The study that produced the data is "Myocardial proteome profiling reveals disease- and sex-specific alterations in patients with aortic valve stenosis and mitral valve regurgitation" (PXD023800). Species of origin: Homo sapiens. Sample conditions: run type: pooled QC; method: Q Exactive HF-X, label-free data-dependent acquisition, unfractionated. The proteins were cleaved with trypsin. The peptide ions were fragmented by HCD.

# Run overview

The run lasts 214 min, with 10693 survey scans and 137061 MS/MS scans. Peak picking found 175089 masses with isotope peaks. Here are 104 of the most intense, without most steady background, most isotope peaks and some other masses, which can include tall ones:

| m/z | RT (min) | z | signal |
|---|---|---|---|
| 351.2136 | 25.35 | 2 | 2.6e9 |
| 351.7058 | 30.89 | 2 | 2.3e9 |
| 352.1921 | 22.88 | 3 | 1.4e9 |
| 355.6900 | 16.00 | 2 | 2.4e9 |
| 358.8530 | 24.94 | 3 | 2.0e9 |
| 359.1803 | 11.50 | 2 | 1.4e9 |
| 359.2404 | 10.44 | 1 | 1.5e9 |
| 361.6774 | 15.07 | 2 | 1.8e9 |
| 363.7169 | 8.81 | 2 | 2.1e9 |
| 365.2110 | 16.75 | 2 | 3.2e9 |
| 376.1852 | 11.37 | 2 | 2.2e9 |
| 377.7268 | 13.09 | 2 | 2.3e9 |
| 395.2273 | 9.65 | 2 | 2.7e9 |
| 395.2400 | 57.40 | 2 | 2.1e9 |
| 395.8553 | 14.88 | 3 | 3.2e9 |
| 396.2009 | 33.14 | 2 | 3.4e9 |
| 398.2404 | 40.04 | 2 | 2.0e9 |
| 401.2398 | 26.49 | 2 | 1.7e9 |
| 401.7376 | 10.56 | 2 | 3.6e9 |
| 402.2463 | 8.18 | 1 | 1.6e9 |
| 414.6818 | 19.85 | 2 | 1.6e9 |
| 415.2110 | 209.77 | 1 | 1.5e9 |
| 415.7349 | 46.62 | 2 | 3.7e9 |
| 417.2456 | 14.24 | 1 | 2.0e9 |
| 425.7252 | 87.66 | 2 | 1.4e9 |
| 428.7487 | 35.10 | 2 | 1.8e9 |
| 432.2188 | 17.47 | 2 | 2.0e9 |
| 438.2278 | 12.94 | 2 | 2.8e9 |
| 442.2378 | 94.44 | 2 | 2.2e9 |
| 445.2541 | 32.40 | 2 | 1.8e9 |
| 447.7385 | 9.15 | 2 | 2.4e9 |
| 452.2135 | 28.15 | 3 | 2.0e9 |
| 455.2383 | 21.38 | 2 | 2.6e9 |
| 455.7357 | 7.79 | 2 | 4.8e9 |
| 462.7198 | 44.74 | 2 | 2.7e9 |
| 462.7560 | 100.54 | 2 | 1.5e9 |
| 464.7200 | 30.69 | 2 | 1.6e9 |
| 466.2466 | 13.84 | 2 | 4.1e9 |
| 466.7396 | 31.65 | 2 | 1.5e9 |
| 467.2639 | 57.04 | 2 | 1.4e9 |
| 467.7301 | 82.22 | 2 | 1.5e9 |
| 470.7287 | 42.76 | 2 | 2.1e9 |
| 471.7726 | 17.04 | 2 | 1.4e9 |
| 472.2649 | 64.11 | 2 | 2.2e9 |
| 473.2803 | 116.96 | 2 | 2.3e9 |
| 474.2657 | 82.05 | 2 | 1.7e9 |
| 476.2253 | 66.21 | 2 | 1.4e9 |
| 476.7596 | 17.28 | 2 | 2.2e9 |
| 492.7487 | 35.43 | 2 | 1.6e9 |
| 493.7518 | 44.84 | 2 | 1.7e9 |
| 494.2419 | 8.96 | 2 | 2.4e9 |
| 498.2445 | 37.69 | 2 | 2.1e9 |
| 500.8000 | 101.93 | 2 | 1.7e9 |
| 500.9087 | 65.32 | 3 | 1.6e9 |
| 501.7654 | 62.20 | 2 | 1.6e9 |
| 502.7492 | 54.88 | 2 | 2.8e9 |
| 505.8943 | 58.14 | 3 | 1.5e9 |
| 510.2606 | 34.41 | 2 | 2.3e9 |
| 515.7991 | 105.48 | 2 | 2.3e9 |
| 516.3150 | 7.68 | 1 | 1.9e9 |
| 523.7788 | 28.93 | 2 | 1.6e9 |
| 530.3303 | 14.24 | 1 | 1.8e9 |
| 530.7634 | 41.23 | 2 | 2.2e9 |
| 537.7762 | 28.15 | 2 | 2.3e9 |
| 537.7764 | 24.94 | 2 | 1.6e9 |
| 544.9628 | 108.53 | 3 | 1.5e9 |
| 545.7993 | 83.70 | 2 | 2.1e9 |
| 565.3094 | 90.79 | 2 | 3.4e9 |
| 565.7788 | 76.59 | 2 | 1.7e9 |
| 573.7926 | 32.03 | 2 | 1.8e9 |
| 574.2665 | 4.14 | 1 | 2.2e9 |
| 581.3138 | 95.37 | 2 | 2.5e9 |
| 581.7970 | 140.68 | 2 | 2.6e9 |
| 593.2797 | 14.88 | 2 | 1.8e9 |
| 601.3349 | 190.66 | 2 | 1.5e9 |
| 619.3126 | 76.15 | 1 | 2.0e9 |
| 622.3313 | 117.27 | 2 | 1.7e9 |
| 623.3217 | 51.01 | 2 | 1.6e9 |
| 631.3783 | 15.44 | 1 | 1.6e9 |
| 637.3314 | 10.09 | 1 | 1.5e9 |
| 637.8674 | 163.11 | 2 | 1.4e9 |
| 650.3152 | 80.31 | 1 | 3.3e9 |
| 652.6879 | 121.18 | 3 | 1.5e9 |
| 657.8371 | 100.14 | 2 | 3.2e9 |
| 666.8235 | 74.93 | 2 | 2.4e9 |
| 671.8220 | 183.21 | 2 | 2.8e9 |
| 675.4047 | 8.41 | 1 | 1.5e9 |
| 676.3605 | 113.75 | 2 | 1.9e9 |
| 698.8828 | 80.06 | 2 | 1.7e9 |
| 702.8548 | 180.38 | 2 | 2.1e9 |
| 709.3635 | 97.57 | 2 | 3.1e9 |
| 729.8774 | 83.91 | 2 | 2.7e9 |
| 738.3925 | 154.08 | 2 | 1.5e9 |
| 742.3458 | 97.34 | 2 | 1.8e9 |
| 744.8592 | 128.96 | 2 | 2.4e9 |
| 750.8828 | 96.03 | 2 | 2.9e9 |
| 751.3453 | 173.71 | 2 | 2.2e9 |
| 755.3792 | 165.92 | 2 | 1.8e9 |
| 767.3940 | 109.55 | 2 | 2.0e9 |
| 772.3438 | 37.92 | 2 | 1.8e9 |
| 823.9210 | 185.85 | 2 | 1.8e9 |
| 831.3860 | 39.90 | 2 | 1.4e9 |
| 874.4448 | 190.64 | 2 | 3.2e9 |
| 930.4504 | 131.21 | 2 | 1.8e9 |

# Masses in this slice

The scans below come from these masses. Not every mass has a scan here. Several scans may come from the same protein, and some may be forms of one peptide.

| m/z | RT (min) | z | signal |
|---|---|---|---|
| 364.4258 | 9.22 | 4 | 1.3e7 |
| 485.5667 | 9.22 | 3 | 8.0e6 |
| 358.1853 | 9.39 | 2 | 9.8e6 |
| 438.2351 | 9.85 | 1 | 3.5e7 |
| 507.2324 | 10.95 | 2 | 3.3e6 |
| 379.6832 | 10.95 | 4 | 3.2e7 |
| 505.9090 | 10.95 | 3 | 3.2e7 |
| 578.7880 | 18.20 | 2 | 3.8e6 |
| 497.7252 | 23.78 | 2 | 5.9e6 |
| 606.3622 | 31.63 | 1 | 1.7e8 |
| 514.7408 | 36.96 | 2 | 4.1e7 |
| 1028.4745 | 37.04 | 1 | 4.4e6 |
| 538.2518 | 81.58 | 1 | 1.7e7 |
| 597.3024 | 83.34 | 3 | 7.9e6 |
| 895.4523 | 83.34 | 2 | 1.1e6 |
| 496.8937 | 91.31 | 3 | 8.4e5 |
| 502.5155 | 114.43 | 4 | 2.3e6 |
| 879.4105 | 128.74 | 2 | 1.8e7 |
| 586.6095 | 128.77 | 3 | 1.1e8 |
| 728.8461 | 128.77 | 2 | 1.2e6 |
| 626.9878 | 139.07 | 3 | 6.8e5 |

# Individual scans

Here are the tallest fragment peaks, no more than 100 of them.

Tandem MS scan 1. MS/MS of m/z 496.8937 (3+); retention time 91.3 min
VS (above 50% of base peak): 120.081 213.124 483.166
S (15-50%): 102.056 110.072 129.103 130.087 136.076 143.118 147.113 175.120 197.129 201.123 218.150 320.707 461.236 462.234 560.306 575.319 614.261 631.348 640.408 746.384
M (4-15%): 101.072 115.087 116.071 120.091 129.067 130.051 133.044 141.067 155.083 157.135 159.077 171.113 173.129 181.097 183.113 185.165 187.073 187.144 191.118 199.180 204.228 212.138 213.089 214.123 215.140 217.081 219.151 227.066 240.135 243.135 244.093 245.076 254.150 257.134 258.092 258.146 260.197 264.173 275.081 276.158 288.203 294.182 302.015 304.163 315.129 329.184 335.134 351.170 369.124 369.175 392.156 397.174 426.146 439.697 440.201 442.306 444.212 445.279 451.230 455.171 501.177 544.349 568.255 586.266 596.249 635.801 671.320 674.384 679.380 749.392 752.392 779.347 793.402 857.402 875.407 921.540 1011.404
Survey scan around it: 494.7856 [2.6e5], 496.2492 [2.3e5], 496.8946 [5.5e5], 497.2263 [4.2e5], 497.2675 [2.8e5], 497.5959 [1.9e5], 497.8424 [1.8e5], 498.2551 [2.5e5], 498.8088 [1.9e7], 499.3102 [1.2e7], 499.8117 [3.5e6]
Fragment ions:
ion	m/z
y(1)+ +K	147.113
y(2)+ +A	218.150
y(4)+ +NE	461.236
y(5)+ +V	560.306
y(6)+ +A	631.348
y(8)+ +ED	875.407
b(5)+	501.177
b(6)+ +L	614.261
y(1)-H2O+	129.103
y(1)-NH3+	130.087
y(2)-NH3+	201.123
y(3)-H2O+	329.184
y(4)-NH3+	444.212
y(8)-H2O+	857.402
b(3)-H2O+	369.124
b(4)-H2O+	426.146
b(5)-H2O+	483.166
b(6)-H2O+	596.249
a(1)+	102.056
a(6)+	586.266
int(C[Carbamidomethyl]GG)	275.081
int(NEA)	315.129
imm C(cam)	133.044
Sequence: EPC[Carbamidomethyl]GGLEDAVNEAK
Assignment confidence: secure, 99%
Could also be: none found

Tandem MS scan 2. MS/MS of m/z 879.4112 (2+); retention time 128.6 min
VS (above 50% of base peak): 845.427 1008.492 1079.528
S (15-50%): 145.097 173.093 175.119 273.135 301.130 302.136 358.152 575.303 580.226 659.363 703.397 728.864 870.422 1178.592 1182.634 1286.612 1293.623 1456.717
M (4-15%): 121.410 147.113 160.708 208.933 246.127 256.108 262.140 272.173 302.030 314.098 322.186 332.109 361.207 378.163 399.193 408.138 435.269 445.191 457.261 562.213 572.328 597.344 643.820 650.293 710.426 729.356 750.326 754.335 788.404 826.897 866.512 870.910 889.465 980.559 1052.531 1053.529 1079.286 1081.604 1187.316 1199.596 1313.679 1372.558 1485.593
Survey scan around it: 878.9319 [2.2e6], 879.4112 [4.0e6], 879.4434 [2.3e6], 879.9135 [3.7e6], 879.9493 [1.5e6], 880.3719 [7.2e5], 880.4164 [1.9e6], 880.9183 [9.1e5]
Fragment ions:
ion	m/z
y(1)+ +R	175.119
y(2)+ +F	322.186
y(3)+ +L	435.269
y(4)+ +H	572.328
y(5)+ +S	659.363
y(6)+ +E	788.404
y(7)+ +G	845.427
y(8)+ +Y	1008.492
y(9)+ +A	1079.528
y(10)+ +V	1178.592
y(11)+ +D	1293.623
b(2)+ +TA	173.093
b(3)+ +E	302.136
b(5)+ +YD	580.226
b(7)+ +VA	750.326
b(5)-H2O+	562.213
a(2)+	145.097
int(YDV)	378.163
int(EYD)	408.138
Sequence: TAEYDVAYGESHLFR
Assignment confidence: secure, 99%
Could also be: none found
Probably co-isolated: NWGLSFYADKPETTK [z=2] - y(1)+ 147.113, b(2)+ 301.130, b(3)+ 358.152, y(5)+ 575.303, y(6)+ 703.397, y(8)+ 889.465, y(9)+ 1052.531, y(10)+ 1199.596

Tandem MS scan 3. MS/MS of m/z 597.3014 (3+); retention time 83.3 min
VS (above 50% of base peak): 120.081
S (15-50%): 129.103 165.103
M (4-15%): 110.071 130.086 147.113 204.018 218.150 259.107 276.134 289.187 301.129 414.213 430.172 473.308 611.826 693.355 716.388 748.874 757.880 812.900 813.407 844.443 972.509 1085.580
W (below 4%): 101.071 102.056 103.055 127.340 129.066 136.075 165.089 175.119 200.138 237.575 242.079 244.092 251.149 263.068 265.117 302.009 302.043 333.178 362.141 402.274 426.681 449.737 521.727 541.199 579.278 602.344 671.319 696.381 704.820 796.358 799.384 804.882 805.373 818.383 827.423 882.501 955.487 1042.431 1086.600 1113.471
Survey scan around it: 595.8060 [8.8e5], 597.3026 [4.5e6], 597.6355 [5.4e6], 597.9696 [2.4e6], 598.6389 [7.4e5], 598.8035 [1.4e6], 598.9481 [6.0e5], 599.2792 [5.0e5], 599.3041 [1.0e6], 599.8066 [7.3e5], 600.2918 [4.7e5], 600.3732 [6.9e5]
Fragment ions:
ion	m/z
y(1)+ +K	147.113
y(2)+ +A	218.150
y(3)+ +A	289.187
y(4)+ +L	402.274
y(5)+ +A	473.308
y(6)+ +E	602.344
y(7)+ +N	716.388
y(8)+ +Q	844.443
y(9)+ +Q	972.509
y(10)+ +I	1085.580
y(11)++ +H	611.826
y(12)++ +Y	693.355
y(13)++ +E	757.880
b(2)+ +FQ	276.134
b(6)+	818.383
y(1)-H2O+	129.103
y(1)-NH3+	130.086
y(2)-H2O+	200.138
y(8)-NH3+	827.423
y(8)-NH3++	414.213
y(9)-NH3+	955.487
y(13)-H2O++	748.874
y(14)-H2O++	812.900
y(14)-NH3++	813.407
b(2)-NH3+	259.107
int(NE)	244.092
int(HI)	251.149
int(YH)	301.129
int(EYH)	430.172
imm Q	101.071
imm E	102.056
imm H	110.071
imm F	120.081
imm Y	136.075
Sequence: FQEYHIQQNEALAAK
Assignment confidence: secure, 99%
Could also be: none found

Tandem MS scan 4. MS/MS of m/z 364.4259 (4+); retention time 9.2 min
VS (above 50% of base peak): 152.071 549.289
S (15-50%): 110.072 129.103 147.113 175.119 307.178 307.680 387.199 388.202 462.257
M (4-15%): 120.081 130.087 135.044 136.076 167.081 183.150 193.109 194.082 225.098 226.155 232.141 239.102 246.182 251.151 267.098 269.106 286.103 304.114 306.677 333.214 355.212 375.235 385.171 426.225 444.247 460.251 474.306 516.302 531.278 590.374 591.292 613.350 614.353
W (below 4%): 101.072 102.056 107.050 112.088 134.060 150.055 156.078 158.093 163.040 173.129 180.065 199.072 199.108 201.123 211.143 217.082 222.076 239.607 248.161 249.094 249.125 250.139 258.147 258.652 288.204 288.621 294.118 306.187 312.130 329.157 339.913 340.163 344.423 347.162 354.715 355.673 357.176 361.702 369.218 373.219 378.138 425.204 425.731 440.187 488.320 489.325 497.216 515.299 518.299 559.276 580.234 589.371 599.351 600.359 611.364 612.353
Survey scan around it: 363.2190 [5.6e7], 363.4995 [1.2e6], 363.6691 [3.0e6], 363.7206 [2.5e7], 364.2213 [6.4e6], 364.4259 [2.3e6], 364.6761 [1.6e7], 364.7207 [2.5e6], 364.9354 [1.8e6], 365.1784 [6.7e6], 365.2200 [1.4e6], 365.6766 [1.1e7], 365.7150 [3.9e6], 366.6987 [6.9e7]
Fragment ions:
ion	m/z
y(1)+ +R	175.119
y(2)+ +L	288.204
y(3)+ +S	375.235
y(4)+ +V	474.306
y(5)+ +H	611.364
y(5)++	306.187
b(2)+ +SH	225.098
b(3)+ +S	312.130
b(4)+ +Q	440.187
b(5)++ +M[Oxidation]	294.118
y(1)-NH3+	158.093
y(6)-H2O++	361.702
y(7)-H2O++	425.731
y(7)-NH3++	426.225
imm Q	101.072
imm E	102.056
imm H	110.072
imm R-NH3	112.088
Sequence: SHSQM[Oxidation]QEHVSLR
Assignment confidence: probable, 95%
Could also be: none found

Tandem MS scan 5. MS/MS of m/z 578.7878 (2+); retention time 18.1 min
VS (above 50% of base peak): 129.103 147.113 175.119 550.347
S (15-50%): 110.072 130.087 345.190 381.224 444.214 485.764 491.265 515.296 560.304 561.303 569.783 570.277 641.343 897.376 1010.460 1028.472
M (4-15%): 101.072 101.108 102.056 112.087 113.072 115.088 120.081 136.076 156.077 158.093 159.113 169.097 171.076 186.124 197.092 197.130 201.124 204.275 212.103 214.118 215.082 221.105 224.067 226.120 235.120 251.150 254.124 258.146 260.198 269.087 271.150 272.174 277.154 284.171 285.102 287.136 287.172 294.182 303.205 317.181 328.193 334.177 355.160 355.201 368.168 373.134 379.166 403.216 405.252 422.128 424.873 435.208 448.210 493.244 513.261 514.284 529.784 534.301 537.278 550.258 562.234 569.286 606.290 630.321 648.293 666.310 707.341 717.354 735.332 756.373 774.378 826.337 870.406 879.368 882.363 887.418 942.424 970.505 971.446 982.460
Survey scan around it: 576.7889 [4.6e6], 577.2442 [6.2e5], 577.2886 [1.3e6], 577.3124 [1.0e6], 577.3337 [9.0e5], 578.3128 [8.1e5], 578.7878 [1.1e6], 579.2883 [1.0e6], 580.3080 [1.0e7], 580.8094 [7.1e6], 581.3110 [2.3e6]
Fragment ions:
ion	m/z
y(1)+ +K	147.113
y(2)+ +I	260.198
y(4)+ +C[Carbamidomethyl]A	491.265
y(5)+ +D	606.290
y(6)+ +T	707.341
y(7)+ +Y	870.406
y(8)+ +T	971.446
y(9)+ +G	1028.472
b(2)+ +KG	186.124
b(3)+ +T	287.172
b(6)+ +YTD	666.310
b(7)+ +C[Carbamidomethyl]	826.337
b(8)+ +A	897.376
b(9)+ +I	1010.460
y(1)-H2O+	129.103
y(1)-NH3+	130.087
b(2)-NH3+	169.097
b(6)-H2O+	648.293
b(8)-H2O+	879.368
a(1)+	101.108
parent-H2O++	569.783
parent-NH3++	570.277
imm Y	136.076
Sequence: KGTYTDC[Carbamidomethyl]AIK
Assignment confidence: secure, 99%
Could also be: none found

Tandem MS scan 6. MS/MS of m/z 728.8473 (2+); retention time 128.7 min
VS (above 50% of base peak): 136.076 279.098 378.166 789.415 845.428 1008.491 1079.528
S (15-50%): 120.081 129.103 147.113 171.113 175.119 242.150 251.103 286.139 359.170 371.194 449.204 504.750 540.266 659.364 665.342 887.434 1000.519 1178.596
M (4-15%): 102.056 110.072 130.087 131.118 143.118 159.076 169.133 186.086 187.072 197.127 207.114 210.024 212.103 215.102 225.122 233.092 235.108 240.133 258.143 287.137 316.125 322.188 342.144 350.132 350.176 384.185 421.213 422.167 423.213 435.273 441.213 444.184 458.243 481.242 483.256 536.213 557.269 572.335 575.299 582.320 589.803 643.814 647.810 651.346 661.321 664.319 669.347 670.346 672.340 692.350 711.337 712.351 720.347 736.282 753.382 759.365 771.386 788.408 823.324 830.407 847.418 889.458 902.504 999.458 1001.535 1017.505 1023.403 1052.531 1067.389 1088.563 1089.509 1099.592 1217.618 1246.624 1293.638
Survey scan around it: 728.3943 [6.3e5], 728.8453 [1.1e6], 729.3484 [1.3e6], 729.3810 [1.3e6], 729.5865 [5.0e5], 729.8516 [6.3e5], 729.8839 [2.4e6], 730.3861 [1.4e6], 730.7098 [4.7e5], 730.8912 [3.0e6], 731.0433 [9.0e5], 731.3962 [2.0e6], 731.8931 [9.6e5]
Relative to scan 2, this peptide measures about 301.13 Da lighter. The two peak together, so the shorter may have broken off the longer in the ion source. Shared peaks include scan 2's y(3)+, y(4)+, y(5)+, y(6)+, y(7)+, y(8)+, y(9)+ and y(10)+. Moved by the same mass: scan 2's b(5)+ to 279.098 (b(2)+ here), b(7)+ to 449.204 (b(4)+ here).
Fragment ions:
ion	m/z
y(1)+ +R	175.119
y(2)+ +F	322.188
y(3)+ +L	435.273
y(4)+ +H	572.335
y(5)+ +S	659.364
y(6)+ +E	788.408
y(7)+ +G	845.428
y(7)++	423.213
y(8)+ +Y	1008.491
y(8)++	504.750
y(9)+ +A	1079.528
y(9)++	540.266
y(10)+ +V	1178.596
y(10)++	589.803
b(2)+ +YD	279.098
b(3)+ +V	378.166
b(4)+ +A	449.204
y(6)-NH3+	771.386
a(2)+	251.103
int(VA-CO)	143.118
int(GE-CO)	159.076
int(VA)	171.113
int(GE)	187.072
int(AY-CO)	207.114
int(DV)	215.102
int(AY)	235.108
int(DVA)	286.139
imm E	102.056
imm H	110.072
imm F	120.081
imm Y	136.076
Sequence: YDVAYGESHLFR
Assignment confidence: secure, 99%
Could also be: none found

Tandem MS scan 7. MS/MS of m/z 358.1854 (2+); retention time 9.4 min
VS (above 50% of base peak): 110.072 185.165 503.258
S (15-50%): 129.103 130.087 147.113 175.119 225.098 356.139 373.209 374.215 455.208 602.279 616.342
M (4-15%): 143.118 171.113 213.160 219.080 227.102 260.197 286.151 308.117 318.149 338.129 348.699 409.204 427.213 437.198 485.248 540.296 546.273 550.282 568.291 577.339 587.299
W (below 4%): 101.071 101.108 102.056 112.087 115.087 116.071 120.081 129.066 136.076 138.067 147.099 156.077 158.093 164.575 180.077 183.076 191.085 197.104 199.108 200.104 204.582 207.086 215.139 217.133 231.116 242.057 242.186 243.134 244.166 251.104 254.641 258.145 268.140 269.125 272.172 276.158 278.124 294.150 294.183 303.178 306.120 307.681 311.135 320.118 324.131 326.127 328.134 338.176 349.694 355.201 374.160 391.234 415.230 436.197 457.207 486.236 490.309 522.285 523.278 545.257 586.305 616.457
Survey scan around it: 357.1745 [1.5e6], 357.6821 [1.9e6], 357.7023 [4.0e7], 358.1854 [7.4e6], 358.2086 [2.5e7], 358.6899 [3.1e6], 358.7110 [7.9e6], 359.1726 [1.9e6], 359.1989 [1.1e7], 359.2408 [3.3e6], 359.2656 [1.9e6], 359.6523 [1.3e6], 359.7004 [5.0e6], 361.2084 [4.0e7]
Fragment ions:
ion	m/z
y(1)+ +K	147.113
y(2)+ +E	276.158
y(3)+ +P	373.209
y(5)+ +GD	545.257
y(6)+ +G	602.279
b(2)+ +LG	171.113
y(1)-H2O+	129.103
y(1)-NH3+	130.087
y(2)-H2O+	258.145
y(3)-H2O+	355.201
a(2)+	143.118
imm K	101.108
imm E	102.056
Sequence: LGGDPEK
Assignment confidence: probable, 95%
Could also be: none found

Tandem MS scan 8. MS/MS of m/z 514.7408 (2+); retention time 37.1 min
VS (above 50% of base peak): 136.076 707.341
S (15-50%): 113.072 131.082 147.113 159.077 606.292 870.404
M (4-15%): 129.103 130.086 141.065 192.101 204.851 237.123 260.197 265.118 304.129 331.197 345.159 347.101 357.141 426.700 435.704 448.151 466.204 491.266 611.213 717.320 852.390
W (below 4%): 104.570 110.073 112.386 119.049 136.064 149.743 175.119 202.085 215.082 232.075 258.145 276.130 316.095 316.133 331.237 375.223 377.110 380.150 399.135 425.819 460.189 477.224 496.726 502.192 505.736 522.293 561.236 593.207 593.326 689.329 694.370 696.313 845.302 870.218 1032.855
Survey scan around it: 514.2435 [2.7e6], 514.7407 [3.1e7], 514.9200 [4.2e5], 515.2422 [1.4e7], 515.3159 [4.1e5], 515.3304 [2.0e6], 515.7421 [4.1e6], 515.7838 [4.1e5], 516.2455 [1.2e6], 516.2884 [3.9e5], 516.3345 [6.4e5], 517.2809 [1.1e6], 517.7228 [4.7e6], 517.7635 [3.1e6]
Against scan 5, this peptide measures about 128.09 Da lighter. Recurring here: scan 5's y(1)+, y(2)+, y(4)+, y(5)+, y(6)+ and y(7)+. Shifted by that mass: scan 5's b(3)+ to 159.077 (b(2)+ here).
Fragment ions:
ion	m/z
y(1)+ +K	147.113
y(2)+ +I	260.197
y(3)+ +A	331.237
y(4)+ +C[Carbamidomethyl]	491.266
y(5)+ +D	606.292
y(6)+ +T	707.341
y(7)+ +Y	870.404
y(7)++	435.704
b(2)+ +GT	159.077
y(1)-H2O+	129.103
y(1)-NH3+	130.086
y(6)-H2O+	689.329
y(7)-H2O+	852.390
y(7)-H2O++	426.700
y(8)-H2O++	477.224
b(2)-H2O+	141.065
b(3)-H2O+	304.129
a(2)+	131.082
parent-H2O++	505.736
int(C[Carbamidomethyl]A)	232.075
int(TY-CO)	237.123
int(TY)	265.118
int(C[Carbamidomethyl]AI)	345.159
int(DC[Carbamidomethyl]A)	347.101
int(TDC[Carbamidomethyl]A)	448.151
int(DC[Carbamidomethyl]AI)	460.189
imm Y	136.076
Sequence: GTYTDC[Carbamidomethyl]AIK
Assignment confidence: secure, 99%
Could also be: none found

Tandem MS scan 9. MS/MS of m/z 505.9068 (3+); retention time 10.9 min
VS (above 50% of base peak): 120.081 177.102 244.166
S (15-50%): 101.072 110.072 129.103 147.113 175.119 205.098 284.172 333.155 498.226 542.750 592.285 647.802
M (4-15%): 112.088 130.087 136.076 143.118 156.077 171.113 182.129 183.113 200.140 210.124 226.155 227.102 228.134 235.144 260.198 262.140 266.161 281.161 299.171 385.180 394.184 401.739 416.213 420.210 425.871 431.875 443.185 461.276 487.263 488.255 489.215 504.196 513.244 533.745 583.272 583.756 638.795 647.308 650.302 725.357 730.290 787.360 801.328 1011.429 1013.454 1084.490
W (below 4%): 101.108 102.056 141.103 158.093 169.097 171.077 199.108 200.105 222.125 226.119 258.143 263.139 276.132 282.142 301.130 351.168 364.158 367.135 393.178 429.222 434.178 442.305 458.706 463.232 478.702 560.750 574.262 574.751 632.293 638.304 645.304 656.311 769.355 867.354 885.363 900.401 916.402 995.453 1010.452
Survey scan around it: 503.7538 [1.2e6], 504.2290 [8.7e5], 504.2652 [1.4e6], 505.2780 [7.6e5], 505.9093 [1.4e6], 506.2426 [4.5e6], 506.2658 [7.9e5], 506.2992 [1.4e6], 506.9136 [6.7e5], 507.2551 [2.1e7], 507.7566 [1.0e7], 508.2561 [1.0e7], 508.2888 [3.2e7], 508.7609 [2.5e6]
Fragment ions:
ion	m/z
y(1)+ +K	147.113
y(2)+ +H	284.172
y(3)++ +D	200.105
y(4)+ +N	513.244
y(5)+ +H	650.302
y(6)+ +H	787.360
y(6)++	394.184
y(7)+ +E	916.402
y(7)++	458.706
y(8)+ +P	1013.454
y(9)+ +A	1084.490
y(9)++	542.750
y(10)++ +V	592.285
y(11)++ +Q	656.311
b(2)+ +GF	205.098
b(3)+ +Q	333.155
y(1)-H2O+	129.103
y(1)-NH3+	130.087
y(2)-H2O+	266.161
y(5)-H2O+	632.293
y(6)-H2O+	769.355
y(6)-H2O++	385.180
y(8)-H2O+	995.453
y(8)-H2O++	498.226
y(9)-H2O++	533.745
y(11)-H2O++	647.308
y(11)-NH3++	647.802
a(2)+	177.102
int(AP-CO)	141.103
int(VA-CO)	143.118
int(AP)	169.097
int(VA)	171.113
int(PE-CO)	199.108
int(QV-CO)	200.140
int(PE)	227.102
int(QV)	228.134
int(FQ)	276.132
int(QVA)	299.171
int(HND)	367.135
int(HHND)	504.196
int(PEHHND)	730.290
imm Q	101.072
imm K	101.108
imm E	102.056
imm H	110.072
imm F	120.081
Sequence: GFQVAPEHHNDHK
Assignment confidence: secure, 99%
Could also be: none found

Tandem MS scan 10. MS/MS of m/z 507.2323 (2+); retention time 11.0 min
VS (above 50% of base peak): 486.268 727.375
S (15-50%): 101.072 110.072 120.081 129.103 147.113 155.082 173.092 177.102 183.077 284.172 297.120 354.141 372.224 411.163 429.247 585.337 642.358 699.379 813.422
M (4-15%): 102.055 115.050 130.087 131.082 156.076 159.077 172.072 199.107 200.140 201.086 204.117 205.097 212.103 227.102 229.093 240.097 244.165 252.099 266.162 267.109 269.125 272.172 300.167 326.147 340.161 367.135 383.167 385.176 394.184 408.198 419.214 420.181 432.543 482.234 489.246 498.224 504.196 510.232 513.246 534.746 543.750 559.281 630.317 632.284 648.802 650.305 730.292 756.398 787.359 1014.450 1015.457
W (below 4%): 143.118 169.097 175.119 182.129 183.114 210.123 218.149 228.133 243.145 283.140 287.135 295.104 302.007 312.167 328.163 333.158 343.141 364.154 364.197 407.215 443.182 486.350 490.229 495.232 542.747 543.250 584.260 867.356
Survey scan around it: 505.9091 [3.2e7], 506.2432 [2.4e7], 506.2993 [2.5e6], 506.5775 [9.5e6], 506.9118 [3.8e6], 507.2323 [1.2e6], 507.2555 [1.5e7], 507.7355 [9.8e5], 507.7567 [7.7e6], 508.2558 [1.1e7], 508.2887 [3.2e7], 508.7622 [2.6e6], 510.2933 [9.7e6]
Compared with scan 9, the neutral mass is about 502.25 Da lighter. The two peak together, so the shorter may have broken off the longer in the ion source. The peaks in common include scan 9's y(1)+, y(2)+, y(4)+, y(5)+, y(6)+ and y(6)++.
Fragment ions:
ion	m/z
y(1)+ +K	147.113
y(2)+ +H	284.172
y(4)+ +ND	513.246
y(5)+ +H	650.305
y(6)+ +H	787.359
y(6)++	394.184
b(2)+ +PE	227.102
b(6)+	730.292
b(7)+ +H	867.356
y(1)-H2O+	129.103
y(1)-NH3+	130.087
y(2)-H2O+	266.162
y(4)-H2O+	495.232
y(5)-H2O+	632.284
y(6)-H2O++	385.176
a(2)+	199.107
parent-H2O++	498.224
imm E	102.055
imm H	110.072
Sequence: PEHHNDHK
Assignment confidence: favoured, 65%
Could also be: none found

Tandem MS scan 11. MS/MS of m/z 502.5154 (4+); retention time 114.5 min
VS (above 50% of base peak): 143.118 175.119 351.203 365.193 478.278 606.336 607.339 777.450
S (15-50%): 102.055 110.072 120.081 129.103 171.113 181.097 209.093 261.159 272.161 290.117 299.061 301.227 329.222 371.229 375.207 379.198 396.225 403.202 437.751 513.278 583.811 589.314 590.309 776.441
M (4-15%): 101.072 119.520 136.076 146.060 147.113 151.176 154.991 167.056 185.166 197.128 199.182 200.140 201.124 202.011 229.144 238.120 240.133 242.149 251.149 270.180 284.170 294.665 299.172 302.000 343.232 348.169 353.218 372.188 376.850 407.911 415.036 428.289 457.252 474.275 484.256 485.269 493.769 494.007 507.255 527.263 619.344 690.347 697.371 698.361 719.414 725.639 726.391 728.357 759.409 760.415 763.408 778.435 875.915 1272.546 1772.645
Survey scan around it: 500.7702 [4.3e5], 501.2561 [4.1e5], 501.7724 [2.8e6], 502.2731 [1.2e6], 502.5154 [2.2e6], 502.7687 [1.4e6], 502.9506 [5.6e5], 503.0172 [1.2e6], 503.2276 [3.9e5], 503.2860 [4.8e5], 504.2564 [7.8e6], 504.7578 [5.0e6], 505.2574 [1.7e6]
Fragment ions:
ion	m/z
y(1)+ +K	147.113
y(2)+ +H	284.170
y(4)+ +TQ	513.278
y(6)+ +NV	726.391
y(8)++ +HW[Trp->Kynurenin]	527.263
y(9)++ +L	583.811
y(11)++ +NI	697.371
b(3)+ +KQD	372.188
b(4)+ +I	485.269
b(6)+ +EN	728.357
b(11)++	698.361
y(1)-H2O+	129.103
b(2)-NH3+	240.133
b(2)-H2O++	120.081
imm Q	101.072
imm E	102.055
imm H	110.072
Sequence: KQDIENILHW[Trp->Kynurenin]NVTQHK
Assignment confidence: uncertain, 40%
Could also be: none found

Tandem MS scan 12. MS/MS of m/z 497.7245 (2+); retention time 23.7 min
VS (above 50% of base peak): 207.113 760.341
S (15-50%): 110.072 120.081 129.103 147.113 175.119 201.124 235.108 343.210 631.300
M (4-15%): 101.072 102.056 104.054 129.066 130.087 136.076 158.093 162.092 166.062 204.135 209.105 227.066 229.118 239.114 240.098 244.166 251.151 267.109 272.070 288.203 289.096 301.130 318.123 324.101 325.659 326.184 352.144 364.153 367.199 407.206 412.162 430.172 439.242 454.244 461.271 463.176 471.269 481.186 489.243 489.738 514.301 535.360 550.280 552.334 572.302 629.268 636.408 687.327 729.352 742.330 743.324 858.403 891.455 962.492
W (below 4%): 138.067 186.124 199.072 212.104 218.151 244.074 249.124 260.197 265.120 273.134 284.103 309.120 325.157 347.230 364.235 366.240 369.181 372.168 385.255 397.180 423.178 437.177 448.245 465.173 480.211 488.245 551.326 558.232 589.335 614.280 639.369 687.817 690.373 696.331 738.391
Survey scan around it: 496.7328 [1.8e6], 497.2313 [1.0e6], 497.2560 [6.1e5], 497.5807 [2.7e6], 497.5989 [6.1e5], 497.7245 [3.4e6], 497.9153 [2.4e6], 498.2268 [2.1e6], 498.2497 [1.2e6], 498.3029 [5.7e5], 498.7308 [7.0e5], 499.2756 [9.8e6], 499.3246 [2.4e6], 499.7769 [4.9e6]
Fragment ions:
ion	m/z
y(1)+ +R	175.119
y(3)+ +PA	343.210
y(4)+ +Q	471.269
y(5)+ +C[Carbamidomethyl]	631.300
y(6)+ +E	760.341
b(2)+ +SF	235.108
b(3)+ +E	364.153
y(1)-NH3+	158.093
y(3)-NH3+	326.184
y(4)-NH3+	454.244
y(6)-H2O+	742.330
a(2)+	207.113
int(C[Carbamidomethyl]Q)	289.096
imm Q	101.072
imm E	102.056
imm F	120.081
Sequence: SFEC[Carbamidomethyl]QPAR
Assignment confidence: secure, 99%
Could also be: none found

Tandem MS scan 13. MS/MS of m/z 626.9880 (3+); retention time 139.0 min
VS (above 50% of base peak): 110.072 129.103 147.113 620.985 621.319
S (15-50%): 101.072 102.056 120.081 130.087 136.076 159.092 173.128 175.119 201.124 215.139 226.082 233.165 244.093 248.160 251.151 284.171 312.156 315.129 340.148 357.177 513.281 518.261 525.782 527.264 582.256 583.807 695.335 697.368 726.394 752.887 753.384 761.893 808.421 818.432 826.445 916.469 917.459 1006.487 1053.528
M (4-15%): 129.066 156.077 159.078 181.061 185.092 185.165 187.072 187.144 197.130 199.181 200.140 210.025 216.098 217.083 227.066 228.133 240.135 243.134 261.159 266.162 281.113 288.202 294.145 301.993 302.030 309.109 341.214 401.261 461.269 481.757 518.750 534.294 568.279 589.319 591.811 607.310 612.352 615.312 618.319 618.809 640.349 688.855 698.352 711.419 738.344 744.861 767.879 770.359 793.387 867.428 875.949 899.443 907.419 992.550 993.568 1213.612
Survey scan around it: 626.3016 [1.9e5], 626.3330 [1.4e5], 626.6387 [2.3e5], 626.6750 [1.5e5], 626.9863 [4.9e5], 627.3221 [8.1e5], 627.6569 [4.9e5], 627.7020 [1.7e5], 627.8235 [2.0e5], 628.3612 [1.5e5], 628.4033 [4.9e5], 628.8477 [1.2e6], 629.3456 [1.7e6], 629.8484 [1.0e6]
Fragment ions:
ion	m/z
y(1)+ +K	147.113
y(2)+ +H	284.171
y(4)+ +TQ	513.281
y(5)+ +V	612.352
y(6)+ +N	726.394
y(7)+ +W[Trp->Kynurenin]	916.469
y(8)+ +H	1053.528
y(8)++	527.264
y(9)++ +L	583.807
y(10)++ +I	640.349
y(11)++ +N	697.368
y(12)++ +E	761.893
y(13)++ +I	818.432
y(14)++ +D	875.949
b(2)+ +QD	244.093
b(3)+ +I	357.177
b(7)+	826.445
y(1)-H2O+	129.103
y(1)-NH3+	130.087
y(2)-H2O+	266.162
y(7)-NH3+	899.443
y(8)-H2O++	518.261
y(8)-NH3++	518.750
y(11)-NH3++	688.855
y(12)-H2O++	752.887
y(12)-NH3++	753.384
y(14)-NH3++	867.428
b(2)-H2O+	226.082
b(2)-NH3+	227.066
b(3)-NH3+	340.148
b(5)-H2O+	582.256
b(6)-H2O+	695.335
b(7)-H2O+	808.421
b(9)-H2O++	568.279
a(1)+	101.072
a(2)+	216.098
parent-H2O+++	620.985
parent-NH3+++	621.319
int(VT-CO)	173.128
int(NI-CO)	200.140
int(VT)	201.124
int(IE-CO)	215.139
int(NI)	228.133
int(IE)	243.134
int(LH)	251.151
imm E	102.056
imm H	110.072
imm W	159.092
Sequence: QDIENILHW[Trp->Kynurenin]NVTQHK
Assignment confidence: probable, 90%
Could also be: none found

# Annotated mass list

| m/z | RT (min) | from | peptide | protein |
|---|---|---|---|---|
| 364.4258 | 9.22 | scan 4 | SHSQM[Oxidation]QEHVSLR | COL6A1 |
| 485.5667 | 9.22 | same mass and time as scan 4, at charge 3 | SHSQM[Oxidation]QEHVSLR | COL6A1 |
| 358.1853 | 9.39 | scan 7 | LGGDPEK | ACO1 (or a close relative) |
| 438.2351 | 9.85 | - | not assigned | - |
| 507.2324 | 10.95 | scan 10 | PEHHNDHK (uncertain) | ACO1, if the peptide is right |
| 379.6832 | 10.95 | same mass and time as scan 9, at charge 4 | GFQVAPEHHNDHK | ACO1 |
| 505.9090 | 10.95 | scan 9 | GFQVAPEHHNDHK | ACO1 |
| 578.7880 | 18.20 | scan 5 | KGTYTDC[Carbamidomethyl]AIK | COL6A1 |
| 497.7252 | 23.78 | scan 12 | SFEC[Carbamidomethyl]QPAR | COL6A1 |
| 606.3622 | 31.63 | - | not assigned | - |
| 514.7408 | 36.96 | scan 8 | GTYTDC[Carbamidomethyl]AIK | COL6A1 |
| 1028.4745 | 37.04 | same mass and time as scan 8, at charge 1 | GTYTDC[Carbamidomethyl]AIK | COL6A1 |
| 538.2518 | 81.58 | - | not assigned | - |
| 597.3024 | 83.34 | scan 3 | FQEYHIQQNEALAAK | TIMM9 |
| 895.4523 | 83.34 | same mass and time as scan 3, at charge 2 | FQEYHIQQNEALAAK | TIMM9 |
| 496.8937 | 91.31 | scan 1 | EPC[Carbamidomethyl]GGLEDAVNEAK | COL6A1 |
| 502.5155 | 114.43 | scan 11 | KQDIENILHW[Trp->Kynurenin]NVTQHK (only a guess) | ACO1, if the peptide is right |
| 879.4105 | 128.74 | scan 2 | TAEYDVAYGESHLFR | COL6A1 |
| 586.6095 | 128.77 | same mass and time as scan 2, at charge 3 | TAEYDVAYGESHLFR | COL6A1 |
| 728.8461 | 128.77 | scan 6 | YDVAYGESHLFR | COL6A1 |
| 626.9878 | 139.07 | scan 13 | QDIENILHW[Trp->Kynurenin]NVTQHK | ACO1 |

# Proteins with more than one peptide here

- Scans 1, 2, 4, 5, 6, 8 and 12: 7 peptides of Collagen alpha-1(VI) chain (COL6A1, P12109). These scans cover residues 125-134, 167-180, 249-256, 666-677 and 991-1005 of its 1028 residues.
- Scans 7, 9 and 13: 3 peptides of Cytoplasmic aconitate hydratase (ACO1, P21399). These scans cover residues 58-72, 107-113 and 401-413 of its 889 residues. 1 of the peptides could also come from a close relative. Scans 10 and 11 may belong here too.